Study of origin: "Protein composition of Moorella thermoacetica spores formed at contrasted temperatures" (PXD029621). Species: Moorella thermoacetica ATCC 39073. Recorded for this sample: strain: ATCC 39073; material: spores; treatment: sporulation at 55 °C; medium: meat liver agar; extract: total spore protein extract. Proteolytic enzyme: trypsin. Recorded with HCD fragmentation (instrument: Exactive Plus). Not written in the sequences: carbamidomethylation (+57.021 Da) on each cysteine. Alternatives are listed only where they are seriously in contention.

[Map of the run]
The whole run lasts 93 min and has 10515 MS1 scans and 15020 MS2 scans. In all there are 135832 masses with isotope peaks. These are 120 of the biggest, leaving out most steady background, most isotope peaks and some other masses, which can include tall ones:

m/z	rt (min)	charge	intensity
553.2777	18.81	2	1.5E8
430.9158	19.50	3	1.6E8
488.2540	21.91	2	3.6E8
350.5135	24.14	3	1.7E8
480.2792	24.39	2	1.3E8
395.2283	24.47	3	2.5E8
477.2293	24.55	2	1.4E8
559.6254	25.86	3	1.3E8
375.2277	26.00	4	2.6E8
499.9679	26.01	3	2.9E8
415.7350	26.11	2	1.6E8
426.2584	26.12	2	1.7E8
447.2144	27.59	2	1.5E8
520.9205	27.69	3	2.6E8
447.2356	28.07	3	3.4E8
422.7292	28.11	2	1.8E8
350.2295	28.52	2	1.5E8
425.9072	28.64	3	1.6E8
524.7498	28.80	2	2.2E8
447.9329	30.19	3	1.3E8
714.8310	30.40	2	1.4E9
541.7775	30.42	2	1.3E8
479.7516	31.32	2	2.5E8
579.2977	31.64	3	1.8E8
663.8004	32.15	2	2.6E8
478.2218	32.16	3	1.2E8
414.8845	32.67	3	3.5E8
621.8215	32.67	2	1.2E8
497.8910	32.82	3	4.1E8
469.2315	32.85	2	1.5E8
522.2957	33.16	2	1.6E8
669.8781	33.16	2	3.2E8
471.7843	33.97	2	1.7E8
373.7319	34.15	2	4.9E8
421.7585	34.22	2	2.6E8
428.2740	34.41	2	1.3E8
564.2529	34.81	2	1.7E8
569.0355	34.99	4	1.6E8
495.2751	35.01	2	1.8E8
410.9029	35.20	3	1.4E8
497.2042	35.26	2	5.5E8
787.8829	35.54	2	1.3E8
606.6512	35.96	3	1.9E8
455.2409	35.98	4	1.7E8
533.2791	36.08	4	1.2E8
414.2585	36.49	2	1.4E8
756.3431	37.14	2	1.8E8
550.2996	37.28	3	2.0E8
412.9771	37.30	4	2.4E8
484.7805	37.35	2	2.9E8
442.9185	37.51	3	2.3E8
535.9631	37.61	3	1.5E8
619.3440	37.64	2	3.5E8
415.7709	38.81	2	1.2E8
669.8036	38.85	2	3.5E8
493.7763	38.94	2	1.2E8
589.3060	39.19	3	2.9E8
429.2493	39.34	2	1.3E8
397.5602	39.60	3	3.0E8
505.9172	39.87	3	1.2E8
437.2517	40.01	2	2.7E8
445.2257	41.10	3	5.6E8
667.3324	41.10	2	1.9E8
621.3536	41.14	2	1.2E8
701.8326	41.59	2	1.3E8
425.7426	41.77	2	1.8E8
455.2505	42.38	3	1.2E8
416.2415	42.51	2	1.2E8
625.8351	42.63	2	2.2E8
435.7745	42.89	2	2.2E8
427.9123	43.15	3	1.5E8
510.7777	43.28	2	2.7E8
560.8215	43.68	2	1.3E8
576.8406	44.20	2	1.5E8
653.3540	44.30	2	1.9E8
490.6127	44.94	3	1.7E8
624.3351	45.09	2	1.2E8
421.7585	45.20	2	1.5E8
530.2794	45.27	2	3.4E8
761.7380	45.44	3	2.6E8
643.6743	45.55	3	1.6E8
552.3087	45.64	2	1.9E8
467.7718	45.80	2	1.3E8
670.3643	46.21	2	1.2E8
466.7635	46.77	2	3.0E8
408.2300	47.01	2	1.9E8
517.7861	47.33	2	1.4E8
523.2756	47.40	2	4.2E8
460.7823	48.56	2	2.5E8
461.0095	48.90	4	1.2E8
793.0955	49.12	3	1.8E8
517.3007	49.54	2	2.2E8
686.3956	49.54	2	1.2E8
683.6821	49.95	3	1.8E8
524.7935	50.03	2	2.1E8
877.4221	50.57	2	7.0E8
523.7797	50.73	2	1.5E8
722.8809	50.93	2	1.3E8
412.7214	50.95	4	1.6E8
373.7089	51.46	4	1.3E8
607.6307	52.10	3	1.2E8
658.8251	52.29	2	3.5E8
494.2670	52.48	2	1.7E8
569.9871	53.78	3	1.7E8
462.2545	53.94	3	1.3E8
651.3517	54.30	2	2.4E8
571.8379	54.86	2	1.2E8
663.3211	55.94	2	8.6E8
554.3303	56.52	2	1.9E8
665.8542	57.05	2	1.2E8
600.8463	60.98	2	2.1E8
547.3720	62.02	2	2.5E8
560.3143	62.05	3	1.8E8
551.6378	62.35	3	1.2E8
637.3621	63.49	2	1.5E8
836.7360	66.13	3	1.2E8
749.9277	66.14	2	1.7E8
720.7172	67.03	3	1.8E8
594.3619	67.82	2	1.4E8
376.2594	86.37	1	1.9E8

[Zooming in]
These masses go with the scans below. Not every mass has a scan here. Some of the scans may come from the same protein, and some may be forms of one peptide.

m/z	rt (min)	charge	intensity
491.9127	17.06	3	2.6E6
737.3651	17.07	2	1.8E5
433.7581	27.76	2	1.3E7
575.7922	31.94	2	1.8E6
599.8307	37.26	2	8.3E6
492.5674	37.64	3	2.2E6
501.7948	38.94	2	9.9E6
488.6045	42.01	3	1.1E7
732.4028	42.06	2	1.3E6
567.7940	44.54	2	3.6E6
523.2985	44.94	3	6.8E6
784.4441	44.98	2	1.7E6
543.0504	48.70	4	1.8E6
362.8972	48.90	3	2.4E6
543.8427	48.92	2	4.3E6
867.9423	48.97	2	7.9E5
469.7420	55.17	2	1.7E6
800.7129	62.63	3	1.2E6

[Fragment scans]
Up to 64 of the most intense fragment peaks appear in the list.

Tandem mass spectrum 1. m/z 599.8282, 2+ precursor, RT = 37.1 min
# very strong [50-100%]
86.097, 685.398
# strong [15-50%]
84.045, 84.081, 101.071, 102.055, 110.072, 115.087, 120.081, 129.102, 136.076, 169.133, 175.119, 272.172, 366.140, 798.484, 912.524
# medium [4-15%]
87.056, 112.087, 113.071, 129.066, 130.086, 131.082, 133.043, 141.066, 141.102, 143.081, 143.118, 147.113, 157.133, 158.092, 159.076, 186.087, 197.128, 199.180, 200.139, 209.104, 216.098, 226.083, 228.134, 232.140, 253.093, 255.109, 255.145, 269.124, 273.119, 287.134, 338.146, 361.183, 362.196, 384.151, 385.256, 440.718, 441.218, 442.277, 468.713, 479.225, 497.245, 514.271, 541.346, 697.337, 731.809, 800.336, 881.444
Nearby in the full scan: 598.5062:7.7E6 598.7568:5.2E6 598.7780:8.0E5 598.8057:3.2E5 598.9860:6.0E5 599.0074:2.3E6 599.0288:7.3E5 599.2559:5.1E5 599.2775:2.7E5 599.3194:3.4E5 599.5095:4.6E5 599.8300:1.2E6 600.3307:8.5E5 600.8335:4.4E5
Peptide call: GAGTNLSGGVIPR (very strong)
Source protein: FAD linked oxidase-like protein (Moth_2308, Q2RG44)
Ion assignments:
  86.097 immonium L/I
  87.056 immonium N
  101.071 a2
  112.087 immonium R-NH3
  129.066 b2
  131.082 int GT-CO
  141.066 int GT-H2O
  158.092 a3
  159.076 int GT
  175.119 y1
  186.087 b3
  200.139 int NL-CO
  216.098 int TN
  228.134 int NL
  255.109 int GTN-H2O
  255.145 y2-NH3
  269.124 b4-H2O
  272.172 y2
  273.119 int GTN
  287.134 b4
  384.151 b5-NH3
  385.256 y3
  541.346 y5
  685.398 y7
  798.484 y8
  912.524 y9

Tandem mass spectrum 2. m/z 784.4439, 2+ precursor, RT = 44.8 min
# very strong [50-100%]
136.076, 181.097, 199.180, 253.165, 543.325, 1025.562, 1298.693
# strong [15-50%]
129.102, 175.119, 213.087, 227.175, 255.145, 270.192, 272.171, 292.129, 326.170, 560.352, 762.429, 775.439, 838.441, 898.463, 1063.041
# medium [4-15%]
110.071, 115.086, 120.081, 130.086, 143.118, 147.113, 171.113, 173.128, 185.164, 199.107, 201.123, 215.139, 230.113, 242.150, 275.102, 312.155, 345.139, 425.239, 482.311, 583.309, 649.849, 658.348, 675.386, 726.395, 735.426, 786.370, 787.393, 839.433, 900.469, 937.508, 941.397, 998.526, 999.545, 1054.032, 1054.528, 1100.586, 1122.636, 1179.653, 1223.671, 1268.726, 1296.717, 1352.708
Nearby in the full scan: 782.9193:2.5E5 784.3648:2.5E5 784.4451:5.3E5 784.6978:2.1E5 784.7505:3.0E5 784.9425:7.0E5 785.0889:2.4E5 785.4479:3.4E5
Peptide call: LRPTTVLEDATVPR (very strong)
Source protein: FAD linked oxidase-like protein (Moth_2308, Q2RG44)
Ion assignments:
  175.119 y1
  253.165 b2-NH3
  255.145 y2-NH3
  270.192 b2
  272.171 y2
  543.325 y5
  649.849 y12²⁺
  658.348 y6
  775.439 precursor-H2O²⁺
  787.393 y7
  900.469 y8
  999.545 y9
  1025.562 b9
  1100.586 y10
  1268.726 a12
  1296.717 b12
  1298.693 y12

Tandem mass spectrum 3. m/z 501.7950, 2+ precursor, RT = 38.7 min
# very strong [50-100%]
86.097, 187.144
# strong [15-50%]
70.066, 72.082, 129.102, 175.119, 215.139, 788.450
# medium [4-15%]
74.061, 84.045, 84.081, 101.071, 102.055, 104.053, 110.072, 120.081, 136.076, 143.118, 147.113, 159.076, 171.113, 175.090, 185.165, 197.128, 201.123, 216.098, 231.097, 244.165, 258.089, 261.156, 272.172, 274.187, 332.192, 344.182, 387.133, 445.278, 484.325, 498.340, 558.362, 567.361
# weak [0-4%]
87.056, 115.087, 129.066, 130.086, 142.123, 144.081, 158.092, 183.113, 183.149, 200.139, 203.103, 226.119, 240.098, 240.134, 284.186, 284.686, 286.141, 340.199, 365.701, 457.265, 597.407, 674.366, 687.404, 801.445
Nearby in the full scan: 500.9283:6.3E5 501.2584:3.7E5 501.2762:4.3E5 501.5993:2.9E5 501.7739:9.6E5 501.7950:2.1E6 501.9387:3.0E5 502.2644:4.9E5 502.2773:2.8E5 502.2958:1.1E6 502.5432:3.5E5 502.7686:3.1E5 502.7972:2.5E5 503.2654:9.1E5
Peptide call: TITEIIANK (very strong)
Source protein: FAD linked oxidase-like protein (Moth_2308, Q2RG44)
Ion assignments:
  74.061 a1
  84.045 immonium E-H2O
  84.081 immonium K-NH3
  86.097 immonium L/I
  87.056 immonium N
  102.055 immonium E
  129.102 y1-H2O
  130.086 y1-NH3
  147.113 y1
  187.144 a2
  197.128 b2-H2O
  203.103 int TE-CO
  215.139 b2
  231.097 int TE
  261.156 y2
  332.192 y3
  344.182 int ITE
  445.278 y4
  457.265 int ITEI
  558.362 y5
  687.404 y6
  788.450 y7

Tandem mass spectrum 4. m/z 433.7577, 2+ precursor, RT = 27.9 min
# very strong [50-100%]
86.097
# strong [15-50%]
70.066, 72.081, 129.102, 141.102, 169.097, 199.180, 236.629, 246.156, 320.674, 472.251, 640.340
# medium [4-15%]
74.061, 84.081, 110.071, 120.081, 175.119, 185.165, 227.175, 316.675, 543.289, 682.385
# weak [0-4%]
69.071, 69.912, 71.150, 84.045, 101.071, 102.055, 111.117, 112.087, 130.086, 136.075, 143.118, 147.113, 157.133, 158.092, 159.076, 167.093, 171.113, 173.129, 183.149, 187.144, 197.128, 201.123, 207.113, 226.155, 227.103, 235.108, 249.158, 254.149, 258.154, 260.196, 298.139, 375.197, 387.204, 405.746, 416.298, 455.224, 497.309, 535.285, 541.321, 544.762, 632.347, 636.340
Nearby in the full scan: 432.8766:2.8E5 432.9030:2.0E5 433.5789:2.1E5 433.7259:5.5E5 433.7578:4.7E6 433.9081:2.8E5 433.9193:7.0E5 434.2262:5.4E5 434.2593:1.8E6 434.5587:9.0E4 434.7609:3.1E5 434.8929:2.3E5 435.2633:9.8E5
Peptide call: LIPAPEAR (very strong)
Source protein: FAD linked oxidase-like protein (Moth_2308, Q2RG44)
Ion assignments:
  70.066 immonium P
  84.045 immonium E-H2O
  86.097 immonium L/I
  102.055 immonium E
  112.087 immonium R-NH3
  141.102 int PA-CO
  158.092 y1-NH3
  169.097 int PA
  175.119 y1
  199.180 a2
  227.103 int PE
  227.175 b2
  236.629 y4²⁺
  246.156 y2
  298.139 int APE
  320.674 y6²⁺
  375.197 y3
  455.224 y4-NH3
  472.251 y4
  543.289 y5
  640.340 y6

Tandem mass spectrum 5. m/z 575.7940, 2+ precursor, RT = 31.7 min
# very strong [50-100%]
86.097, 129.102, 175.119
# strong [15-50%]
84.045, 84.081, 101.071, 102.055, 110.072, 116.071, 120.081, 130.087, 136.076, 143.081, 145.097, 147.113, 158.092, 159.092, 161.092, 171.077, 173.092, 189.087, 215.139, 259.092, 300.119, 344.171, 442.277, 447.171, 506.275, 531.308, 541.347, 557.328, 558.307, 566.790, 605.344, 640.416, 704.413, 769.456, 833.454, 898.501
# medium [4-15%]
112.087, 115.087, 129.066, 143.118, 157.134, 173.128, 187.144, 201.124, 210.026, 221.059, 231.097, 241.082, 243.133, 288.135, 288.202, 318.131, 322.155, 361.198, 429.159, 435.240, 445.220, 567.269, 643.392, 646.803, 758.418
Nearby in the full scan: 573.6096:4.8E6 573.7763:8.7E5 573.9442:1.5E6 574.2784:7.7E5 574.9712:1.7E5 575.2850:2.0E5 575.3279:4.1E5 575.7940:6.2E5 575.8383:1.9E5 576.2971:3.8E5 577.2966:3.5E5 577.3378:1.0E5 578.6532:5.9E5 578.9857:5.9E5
Peptide call: STEEVVAIM(+15.99)R (very strong)
Source protein: FAD linked oxidase-like protein (Moth_2308, Q2RG44)
Ion assignments:
  84.045 immonium E-H2O
  86.097 immonium L/I
  102.055 immonium E
  112.087 immonium R-NH3
  158.092 y1-NH3
  161.092 a2
  171.077 b2-H2O
  175.119 y1
  189.087 b2
  300.119 b3-H2O
  318.131 b3
  322.155 y2
  429.159 b4-H2O
  435.240 y3
  442.277 y4-CH4SO
  447.171 b4
  506.275 y4
  541.347 y5-CH4SO
  566.790 precursor-H2O²⁺
  605.344 y5
  640.416 y6-CH4SO
  704.413 y6
  769.456 y7-CH4SO
  833.454 y7
  898.501 y8-CH4SO

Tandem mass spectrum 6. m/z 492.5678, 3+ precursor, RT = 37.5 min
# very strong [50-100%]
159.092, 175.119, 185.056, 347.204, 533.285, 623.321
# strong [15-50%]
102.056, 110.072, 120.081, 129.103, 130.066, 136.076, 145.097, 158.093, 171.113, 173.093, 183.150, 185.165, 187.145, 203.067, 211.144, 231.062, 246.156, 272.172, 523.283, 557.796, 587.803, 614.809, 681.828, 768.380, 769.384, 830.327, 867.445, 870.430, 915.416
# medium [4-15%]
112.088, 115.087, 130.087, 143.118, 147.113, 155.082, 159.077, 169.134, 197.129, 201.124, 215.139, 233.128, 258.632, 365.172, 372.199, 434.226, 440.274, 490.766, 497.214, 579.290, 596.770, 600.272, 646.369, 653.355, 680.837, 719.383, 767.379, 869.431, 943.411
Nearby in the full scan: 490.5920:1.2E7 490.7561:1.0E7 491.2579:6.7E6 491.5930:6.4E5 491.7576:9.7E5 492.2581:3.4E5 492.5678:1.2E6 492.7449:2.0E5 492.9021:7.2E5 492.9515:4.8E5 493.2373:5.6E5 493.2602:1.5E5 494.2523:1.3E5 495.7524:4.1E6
Peptide call: DDAERENLWTAR (very strong)
Source protein: FAD linked oxidase-like protein (Moth_2308, Q2RG44)
Ion assignments:
  102.056 immonium E
  112.088 immonium R-NH3
  145.097 int TA-CO
  155.082 int TA-H2O
  158.093 y1-NH3
  159.092 immonium W
  173.093 int TA
  175.119 y1
  203.067 a2
  231.062 b2
  246.156 y2
  258.632 y4-NH3²⁺
  347.204 y3
  372.199 y6-NH3²⁺
  523.283 y8²⁺
  533.285 y4
  579.290 y9-NH3²⁺
  587.803 y9²⁺
  614.809 y10-NH3²⁺
  623.321 y10²⁺
  646.369 y5
  680.837 y11²⁺
  830.327 b7
  915.416 a8
  943.411 b8

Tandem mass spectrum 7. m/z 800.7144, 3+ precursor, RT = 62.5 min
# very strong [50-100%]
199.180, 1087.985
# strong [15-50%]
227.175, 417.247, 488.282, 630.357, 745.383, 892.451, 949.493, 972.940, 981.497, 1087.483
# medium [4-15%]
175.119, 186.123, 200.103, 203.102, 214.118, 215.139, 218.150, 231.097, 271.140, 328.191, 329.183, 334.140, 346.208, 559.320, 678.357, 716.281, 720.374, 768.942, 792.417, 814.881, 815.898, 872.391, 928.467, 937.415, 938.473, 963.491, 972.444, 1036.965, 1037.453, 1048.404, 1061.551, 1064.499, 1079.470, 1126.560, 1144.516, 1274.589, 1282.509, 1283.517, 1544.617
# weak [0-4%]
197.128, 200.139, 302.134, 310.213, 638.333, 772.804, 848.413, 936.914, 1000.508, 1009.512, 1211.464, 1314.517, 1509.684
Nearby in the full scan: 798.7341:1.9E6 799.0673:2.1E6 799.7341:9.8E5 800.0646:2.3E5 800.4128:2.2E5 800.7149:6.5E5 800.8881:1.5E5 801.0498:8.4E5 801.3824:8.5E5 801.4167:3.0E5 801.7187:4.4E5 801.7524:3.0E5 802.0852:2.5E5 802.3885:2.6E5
Peptide call: LITEAEDRWCYAFDAAAAQAK (very strong)
Source protein: FAD linked oxidase-like protein (Moth_2308, Q2RG44)
Ion assignments:
  197.128 int IT-H2O
  199.180 a2
  200.103 int AQ
  200.139 y2-H2O
  203.102 int TE-CO
  214.118 int AAA
  215.139 int IT
  218.150 y2
  227.175 b2
  231.097 int TE
  271.140 int AAQ
  302.134 int TEA
  310.213 b3-H2O
  329.183 y3-NH3
  334.140 int AFD
  346.208 y3
  417.247 y4
  488.282 y5
  559.320 y6
  630.357 y7
  745.383 y8
  814.881 y14²⁺
  872.391 y15²⁺
  892.451 y9
  928.467 b8
  936.914 y16²⁺
  937.415 y16²⁺ isotope
  963.491 y10
  972.444 y17²⁺
  972.940 y17²⁺ isotope
  1036.965 y18²⁺
  1087.483 y19²⁺
  1087.985 y19²⁺ isotope
  1126.560 y11
  1274.589 b10

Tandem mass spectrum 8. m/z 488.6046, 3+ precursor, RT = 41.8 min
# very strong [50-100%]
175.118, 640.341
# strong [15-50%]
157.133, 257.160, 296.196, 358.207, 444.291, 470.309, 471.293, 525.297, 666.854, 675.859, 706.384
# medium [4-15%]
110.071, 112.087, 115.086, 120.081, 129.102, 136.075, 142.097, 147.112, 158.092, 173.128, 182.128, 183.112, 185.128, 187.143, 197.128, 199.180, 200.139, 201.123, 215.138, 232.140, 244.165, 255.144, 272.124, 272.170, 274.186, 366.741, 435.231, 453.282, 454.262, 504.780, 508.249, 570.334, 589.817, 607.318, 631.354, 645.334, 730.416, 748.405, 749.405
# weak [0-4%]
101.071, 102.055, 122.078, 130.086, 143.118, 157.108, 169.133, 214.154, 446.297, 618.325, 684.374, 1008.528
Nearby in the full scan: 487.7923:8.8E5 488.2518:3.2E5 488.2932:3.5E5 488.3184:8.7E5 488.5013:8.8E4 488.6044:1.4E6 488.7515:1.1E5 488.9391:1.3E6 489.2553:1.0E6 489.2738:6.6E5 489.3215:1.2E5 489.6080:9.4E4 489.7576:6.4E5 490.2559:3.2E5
Peptide call: LATEYRVPVYPR (very strong)
Source protein: FAD linked oxidase-like protein (Moth_2308, Q2RG44)
Ion assignments:
  102.055 immonium E
  112.087 immonium R-NH3
  136.075 immonium Y
  157.108 y1-H2O
  157.133 a2
  158.092 y1-NH3
  169.133 int VP-CO
  175.118 y1
  185.128 b2
  197.128 int VP
  255.144 y2-NH3
  272.170 y2
  296.196 int VPV
  435.231 y3
  525.297 y8²⁺
  589.817 y9²⁺
  631.354 y5
  640.341 y10²⁺
  666.854 y11-H2O²⁺
  675.859 y11²⁺
  730.416 y6

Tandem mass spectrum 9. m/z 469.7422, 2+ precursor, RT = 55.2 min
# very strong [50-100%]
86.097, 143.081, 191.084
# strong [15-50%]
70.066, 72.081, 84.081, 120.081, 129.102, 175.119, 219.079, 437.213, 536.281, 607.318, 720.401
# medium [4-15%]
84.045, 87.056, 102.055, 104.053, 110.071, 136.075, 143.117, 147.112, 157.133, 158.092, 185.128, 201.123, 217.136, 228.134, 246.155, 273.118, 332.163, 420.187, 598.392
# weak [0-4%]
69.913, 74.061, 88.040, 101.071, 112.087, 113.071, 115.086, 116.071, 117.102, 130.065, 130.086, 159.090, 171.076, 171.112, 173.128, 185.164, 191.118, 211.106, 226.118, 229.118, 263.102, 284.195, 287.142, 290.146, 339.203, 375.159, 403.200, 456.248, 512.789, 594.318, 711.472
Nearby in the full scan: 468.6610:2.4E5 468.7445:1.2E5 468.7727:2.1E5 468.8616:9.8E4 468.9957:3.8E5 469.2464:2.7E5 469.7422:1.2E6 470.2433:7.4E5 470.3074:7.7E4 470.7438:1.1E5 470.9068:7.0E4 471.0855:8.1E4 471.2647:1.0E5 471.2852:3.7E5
Peptide call: SMLAVFDR (very strong)
Source protein: FAD linked oxidase-like protein (Moth_2308, Q2RG44)
Ion assignments:
  72.081 immonium V
  86.097 immonium L/I
  88.040 immonium D
  104.053 immonium M
  112.087 immonium R-NH3
  120.081 immonium F
  143.117 int AV-CO
  157.133 int LA-CO
  158.092 y1-NH3
  171.112 int AV
  175.119 y1
  185.128 int LA
  191.084 a2
  219.079 b2
  263.102 int FD
  273.118 y2-NH3
  284.195 int LAV
  290.146 y2
  332.163 b3
  403.200 b4
  420.187 y3-NH3
  437.213 y3
  536.281 y4
  607.318 y5
  720.401 y6

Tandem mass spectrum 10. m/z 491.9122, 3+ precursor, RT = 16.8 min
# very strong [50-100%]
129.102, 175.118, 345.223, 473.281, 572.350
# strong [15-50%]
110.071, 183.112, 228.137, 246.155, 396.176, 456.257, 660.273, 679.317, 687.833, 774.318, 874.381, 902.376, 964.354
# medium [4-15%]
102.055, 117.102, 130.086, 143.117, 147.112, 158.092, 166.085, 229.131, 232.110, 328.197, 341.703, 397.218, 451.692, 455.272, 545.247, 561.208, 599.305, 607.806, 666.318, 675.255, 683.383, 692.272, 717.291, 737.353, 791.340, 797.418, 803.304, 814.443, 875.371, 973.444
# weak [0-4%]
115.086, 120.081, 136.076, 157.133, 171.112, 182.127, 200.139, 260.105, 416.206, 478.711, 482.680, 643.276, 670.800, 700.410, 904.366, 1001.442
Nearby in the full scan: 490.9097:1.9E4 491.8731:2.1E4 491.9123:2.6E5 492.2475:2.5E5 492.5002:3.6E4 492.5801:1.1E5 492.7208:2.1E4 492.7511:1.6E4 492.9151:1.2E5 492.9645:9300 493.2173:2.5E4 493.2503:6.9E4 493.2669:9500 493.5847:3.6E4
Peptide call: VCREN(+0.98)GGQVQVAR (very strong)
Source protein: FAD linked oxidase-like protein (Moth_2308, Q2RG44)
Ion assignments:
  102.055 immonium E
  143.117 int VA-CO
  158.092 y1-NH3
  171.112 int VA
  175.118 y1
  229.131 y2-NH3
  232.110 a2
  246.155 y2
  260.105 b2
  328.197 y3-NH3
  345.223 y3
  416.206 b3
  451.692 b8²⁺
  455.272 y4-H2O
  456.257 y4-NH3
  473.281 y4
  545.247 b4
  561.208 int CREN(+0.98)
  572.350 y5
  599.305 y11-NH3²⁺
  607.806 y11²⁺
  660.273 b5
  679.317 y12-NH3²⁺
  683.383 y6-NH3
  687.833 y12²⁺
  700.410 y6
  717.291 b6
  774.318 b7
  797.418 y8-NH3
  814.443 y8
  874.381 a8
  902.376 b8
  973.444 a9
  1001.442 b9

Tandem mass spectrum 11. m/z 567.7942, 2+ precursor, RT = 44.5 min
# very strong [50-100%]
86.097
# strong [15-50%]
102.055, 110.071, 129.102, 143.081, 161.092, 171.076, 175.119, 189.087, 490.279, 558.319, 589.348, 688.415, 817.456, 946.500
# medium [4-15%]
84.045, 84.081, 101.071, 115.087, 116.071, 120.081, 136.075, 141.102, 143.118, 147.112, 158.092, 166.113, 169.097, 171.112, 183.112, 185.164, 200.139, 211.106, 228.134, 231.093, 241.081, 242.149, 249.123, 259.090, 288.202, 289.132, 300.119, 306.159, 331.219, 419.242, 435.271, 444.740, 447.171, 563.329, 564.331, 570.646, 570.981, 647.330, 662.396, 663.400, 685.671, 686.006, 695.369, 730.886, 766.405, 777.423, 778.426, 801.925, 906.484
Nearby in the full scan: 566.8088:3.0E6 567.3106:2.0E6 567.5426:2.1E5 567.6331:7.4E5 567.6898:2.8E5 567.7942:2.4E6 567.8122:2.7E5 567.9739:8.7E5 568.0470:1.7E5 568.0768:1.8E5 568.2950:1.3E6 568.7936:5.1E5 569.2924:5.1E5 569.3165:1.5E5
Relative to scan 5, this peptide measures about 16.00 Da lighter. Recurring here: that scan's b2, b4 and y1. Shifted by that mass: that scan's y2 to 306.159, y3 to 419.242, y4 to 490.279, y5 to 589.348, y6 to 688.415.
Peptide call: STEEVVAIMR (very strong)
Source protein: FAD linked oxidase-like protein (Moth_2308, Q2RG44)
Ion assignments:
  84.045 immonium E-H2O
  86.097 immonium L/I
  102.055 immonium E
  143.118 int VA-CO
  158.092 y1-NH3
  161.092 a2
  171.076 b2-H2O
  171.112 int VA
  175.119 y1
  189.087 b2
  241.081 int EE-H2O
  259.090 int EE
  289.132 y2-NH3
  300.119 b3-H2O
  306.159 y2
  419.242 y3
  447.171 b4
  490.279 y4
  589.348 y5
  688.415 y6
  817.456 y7
  946.500 y8

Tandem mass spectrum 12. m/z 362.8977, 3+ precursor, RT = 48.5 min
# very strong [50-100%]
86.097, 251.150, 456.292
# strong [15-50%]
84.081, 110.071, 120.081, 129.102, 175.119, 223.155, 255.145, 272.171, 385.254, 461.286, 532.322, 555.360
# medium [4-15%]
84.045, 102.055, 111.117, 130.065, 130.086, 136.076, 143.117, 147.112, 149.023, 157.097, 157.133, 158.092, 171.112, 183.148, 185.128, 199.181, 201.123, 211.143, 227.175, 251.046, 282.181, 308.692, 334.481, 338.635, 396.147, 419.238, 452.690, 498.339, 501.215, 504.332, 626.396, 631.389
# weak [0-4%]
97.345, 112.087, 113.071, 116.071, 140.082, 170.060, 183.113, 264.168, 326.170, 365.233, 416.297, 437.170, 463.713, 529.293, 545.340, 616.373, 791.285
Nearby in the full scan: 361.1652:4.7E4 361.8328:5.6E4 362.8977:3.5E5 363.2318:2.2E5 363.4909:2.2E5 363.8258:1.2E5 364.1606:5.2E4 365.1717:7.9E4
Peptide call: HLPLAVALPR (very strong)
Source protein: FAD linked oxidase-like protein (Moth_2308, Q2RG44)
Ion assignments:
  86.097 immonium L/I
  110.071 immonium H
  112.087 immonium R-NH3
  143.117 int AV-CO
  157.133 int LA-CO
  158.092 y1-NH3
  171.112 int AV
  175.119 y1
  183.148 int LP-CO
  185.128 int LA
  211.143 int LP
  223.155 a2
  251.150 b2
  255.145 y2-NH3
  272.171 y2
  282.181 int PLA
  385.254 y3
  456.292 y4
  461.286 b4
  504.332 a5
  532.322 b5
  555.360 y5
  626.396 y6
  631.389 b6

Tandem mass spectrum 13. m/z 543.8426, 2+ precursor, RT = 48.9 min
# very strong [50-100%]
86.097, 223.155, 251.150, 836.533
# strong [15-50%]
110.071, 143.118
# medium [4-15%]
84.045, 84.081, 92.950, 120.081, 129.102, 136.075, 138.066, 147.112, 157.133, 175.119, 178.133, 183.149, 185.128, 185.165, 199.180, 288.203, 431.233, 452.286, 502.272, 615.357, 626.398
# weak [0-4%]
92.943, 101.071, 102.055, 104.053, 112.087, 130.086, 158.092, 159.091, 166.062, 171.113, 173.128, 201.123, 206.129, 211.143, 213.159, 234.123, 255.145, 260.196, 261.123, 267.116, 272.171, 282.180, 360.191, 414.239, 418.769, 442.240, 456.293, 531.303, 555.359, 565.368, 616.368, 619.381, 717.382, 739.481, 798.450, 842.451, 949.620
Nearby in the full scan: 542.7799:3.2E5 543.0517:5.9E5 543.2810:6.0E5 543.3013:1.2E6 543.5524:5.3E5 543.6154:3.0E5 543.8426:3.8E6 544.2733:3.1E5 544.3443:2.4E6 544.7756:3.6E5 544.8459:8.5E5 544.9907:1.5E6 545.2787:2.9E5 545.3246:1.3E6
Same neutral mass as scan 12, in a different charge state and at about the same time. Shared peaks include that scan's b2, y1, y2, y4, y5 and y6.
Peptide call: HLPLAVALPR (very strong)
Source protein: FAD linked oxidase-like protein (Moth_2308, Q2RG44)
Ion assignments:
  86.097 immonium L/I
  110.071 immonium H
  112.087 immonium R-NH3
  143.118 int AV-CO
  157.133 int LA-CO
  158.092 y1-NH3
  171.113 int AV
  175.119 y1
  183.149 int LP-CO
  185.128 int LA
  211.143 int LP
  223.155 a2
  251.150 b2
  255.145 y2-NH3
  272.171 y2
  282.180 int PLA
  418.769 y8²⁺
  452.286 int PLAVA
  456.293 y4
  555.359 y5
  565.368 int PLAVAL
  626.398 y6
  739.481 y7
  836.533 y8
  949.620 y9

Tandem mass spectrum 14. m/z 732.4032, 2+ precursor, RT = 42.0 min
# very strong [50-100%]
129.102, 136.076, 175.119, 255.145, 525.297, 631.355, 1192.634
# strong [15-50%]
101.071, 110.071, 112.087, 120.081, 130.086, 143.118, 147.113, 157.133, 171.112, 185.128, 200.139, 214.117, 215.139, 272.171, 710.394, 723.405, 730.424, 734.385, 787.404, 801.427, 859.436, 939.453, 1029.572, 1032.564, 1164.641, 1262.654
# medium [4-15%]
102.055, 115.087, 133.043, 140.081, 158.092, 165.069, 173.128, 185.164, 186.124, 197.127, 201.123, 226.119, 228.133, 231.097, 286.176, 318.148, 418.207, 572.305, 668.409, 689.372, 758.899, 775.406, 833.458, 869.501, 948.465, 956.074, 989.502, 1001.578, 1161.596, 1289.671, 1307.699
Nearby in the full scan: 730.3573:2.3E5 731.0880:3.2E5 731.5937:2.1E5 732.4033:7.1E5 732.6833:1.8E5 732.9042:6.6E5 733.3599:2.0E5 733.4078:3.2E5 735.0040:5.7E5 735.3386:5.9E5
The same neutral mass as scan 8, in a different charge state and at about the same time. Shared peaks include scan 8's b2, y1, y2, y5, y6 and y8²⁺.
Peptide call: LATEYRVPVYPR (very strong)
Source protein: FAD linked oxidase-like protein (Moth_2308, Q2RG44)
Ion assignments:
  102.055 immonium E
  112.087 immonium R-NH3
  136.076 immonium Y
  157.133 a2
  158.092 y1-NH3
  175.119 y1
  185.128 b2
  197.127 int VP
  231.097 int TE
  255.145 y2-NH3
  272.171 y2
  286.176 b3
  418.207 y3-NH3
  525.297 y8²⁺
  631.355 y5
  730.424 y6
  734.385 b6
  833.458 b7
  869.501 y7-NH3
  1001.578 a9
  1029.572 b9
  1032.564 y8-NH3
  1161.596 y9-NH3
  1164.641 a10
  1192.634 b10
  1262.654 y10-NH3

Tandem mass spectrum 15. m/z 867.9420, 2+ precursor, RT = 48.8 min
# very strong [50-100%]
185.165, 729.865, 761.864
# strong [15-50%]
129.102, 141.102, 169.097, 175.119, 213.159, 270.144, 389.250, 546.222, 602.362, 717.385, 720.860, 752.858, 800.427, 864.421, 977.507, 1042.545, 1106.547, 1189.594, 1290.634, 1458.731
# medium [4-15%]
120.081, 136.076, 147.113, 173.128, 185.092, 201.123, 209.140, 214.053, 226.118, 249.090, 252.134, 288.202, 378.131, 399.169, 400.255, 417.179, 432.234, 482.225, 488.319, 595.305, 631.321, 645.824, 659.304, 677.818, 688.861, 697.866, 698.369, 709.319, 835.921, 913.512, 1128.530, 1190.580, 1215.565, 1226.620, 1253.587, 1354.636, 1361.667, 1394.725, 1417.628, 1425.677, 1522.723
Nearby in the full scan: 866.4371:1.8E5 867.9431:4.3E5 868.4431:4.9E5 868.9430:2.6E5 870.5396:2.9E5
Peptide call: VIPATM(+15.99)EIM(+15.99)DNVTIR (very strong)
Source protein: FAD linked oxidase-like protein (Moth_2308, Q2RG44)
Ion assignments:
  141.102 int PA-CO
  169.097 int PA
  173.128 int VT-CO
  175.119 y1
  185.165 a2
  201.123 int VT
  213.159 b2
  249.090 int TM(+15.99)
  252.134 int PAT-H2O
  270.144 int PAT
  288.202 y2
  378.131 int TM(+15.99)E
  389.250 y3
  417.179 int PATM(+15.99)
  488.319 y4
  546.222 int PATM(+15.99)E
  602.362 y5
  645.824 y11-CH4SO²⁺
  659.304 int PATM(+15.99)EI
  677.818 y11²⁺
  717.385 y6
  729.865 y13-CH4SO²⁺
  752.858 y13-H2O²⁺
  761.864 y13²⁺
  800.427 y7-CH4SO
  864.421 y7
  913.512 y8-CH4SO
  977.507 y8
  1042.545 y9-CH4SO
  1106.547 y9
  1189.594 y10-CH4SO
  1253.587 y10
  1290.634 y11-CH4SO
  1354.636 y11
  1361.667 y12-CH4SO
  1425.677 y12
  1458.731 y13-CH4SO
  1522.723 y13

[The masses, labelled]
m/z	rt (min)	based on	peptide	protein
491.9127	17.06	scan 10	VCREN(+0.98)GGQVQVAR	FAD linked oxidase-like protein (Q2RG44)
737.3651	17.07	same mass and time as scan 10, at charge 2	VCREN(+0.98)GGQVQVAR	FAD linked oxidase-like protein (Q2RG44)
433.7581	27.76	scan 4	LIPAPEAR	FAD linked oxidase-like protein (Q2RG44)
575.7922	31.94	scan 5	STEEVVAIM(+15.99)R	FAD linked oxidase-like protein (Q2RG44)
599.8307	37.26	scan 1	GAGTNLSGGVIPR	FAD linked oxidase-like protein (Q2RG44)
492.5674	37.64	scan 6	DDAERENLWTAR	FAD linked oxidase-like protein (Q2RG44)
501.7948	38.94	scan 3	TITEIIANK	FAD linked oxidase-like protein (Q2RG44)
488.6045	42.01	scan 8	LATEYRVPVYPR	FAD linked oxidase-like protein (Q2RG44)
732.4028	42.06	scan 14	LATEYRVPVYPR	FAD linked oxidase-like protein (Q2RG44)
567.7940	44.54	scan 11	STEEVVAIMR	FAD linked oxidase-like protein (Q2RG44)
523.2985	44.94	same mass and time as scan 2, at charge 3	LRPTTVLEDATVPR	FAD linked oxidase-like protein (Q2RG44)
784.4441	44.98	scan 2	LRPTTVLEDATVPR	FAD linked oxidase-like protein (Q2RG44)
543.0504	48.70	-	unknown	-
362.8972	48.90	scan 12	HLPLAVALPR	FAD linked oxidase-like protein (Q2RG44)
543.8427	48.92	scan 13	HLPLAVALPR	FAD linked oxidase-like protein (Q2RG44)
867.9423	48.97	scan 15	VIPATM(+15.99)EIM(+15.99)DNVTIR	FAD linked oxidase-like protein (Q2RG44)
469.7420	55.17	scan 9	SMLAVFDR	FAD linked oxidase-like protein (Q2RG44)
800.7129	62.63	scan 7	LITEAEDRWCYAFDAAAAQAK	FAD linked oxidase-like protein (Q2RG44)

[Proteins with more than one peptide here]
- Scans 1, 2, 3, 4, 5, 6, 7, 8, 9, 10, 11, 12, 13, 14 and 15: 12 peptides of FAD linked oxidase-like protein (Moth_2308, Q2RG44). These scans cover residues 20-85, 215-222, 224-231, 238-261, 300-324 and 334-347 of its 466 residues.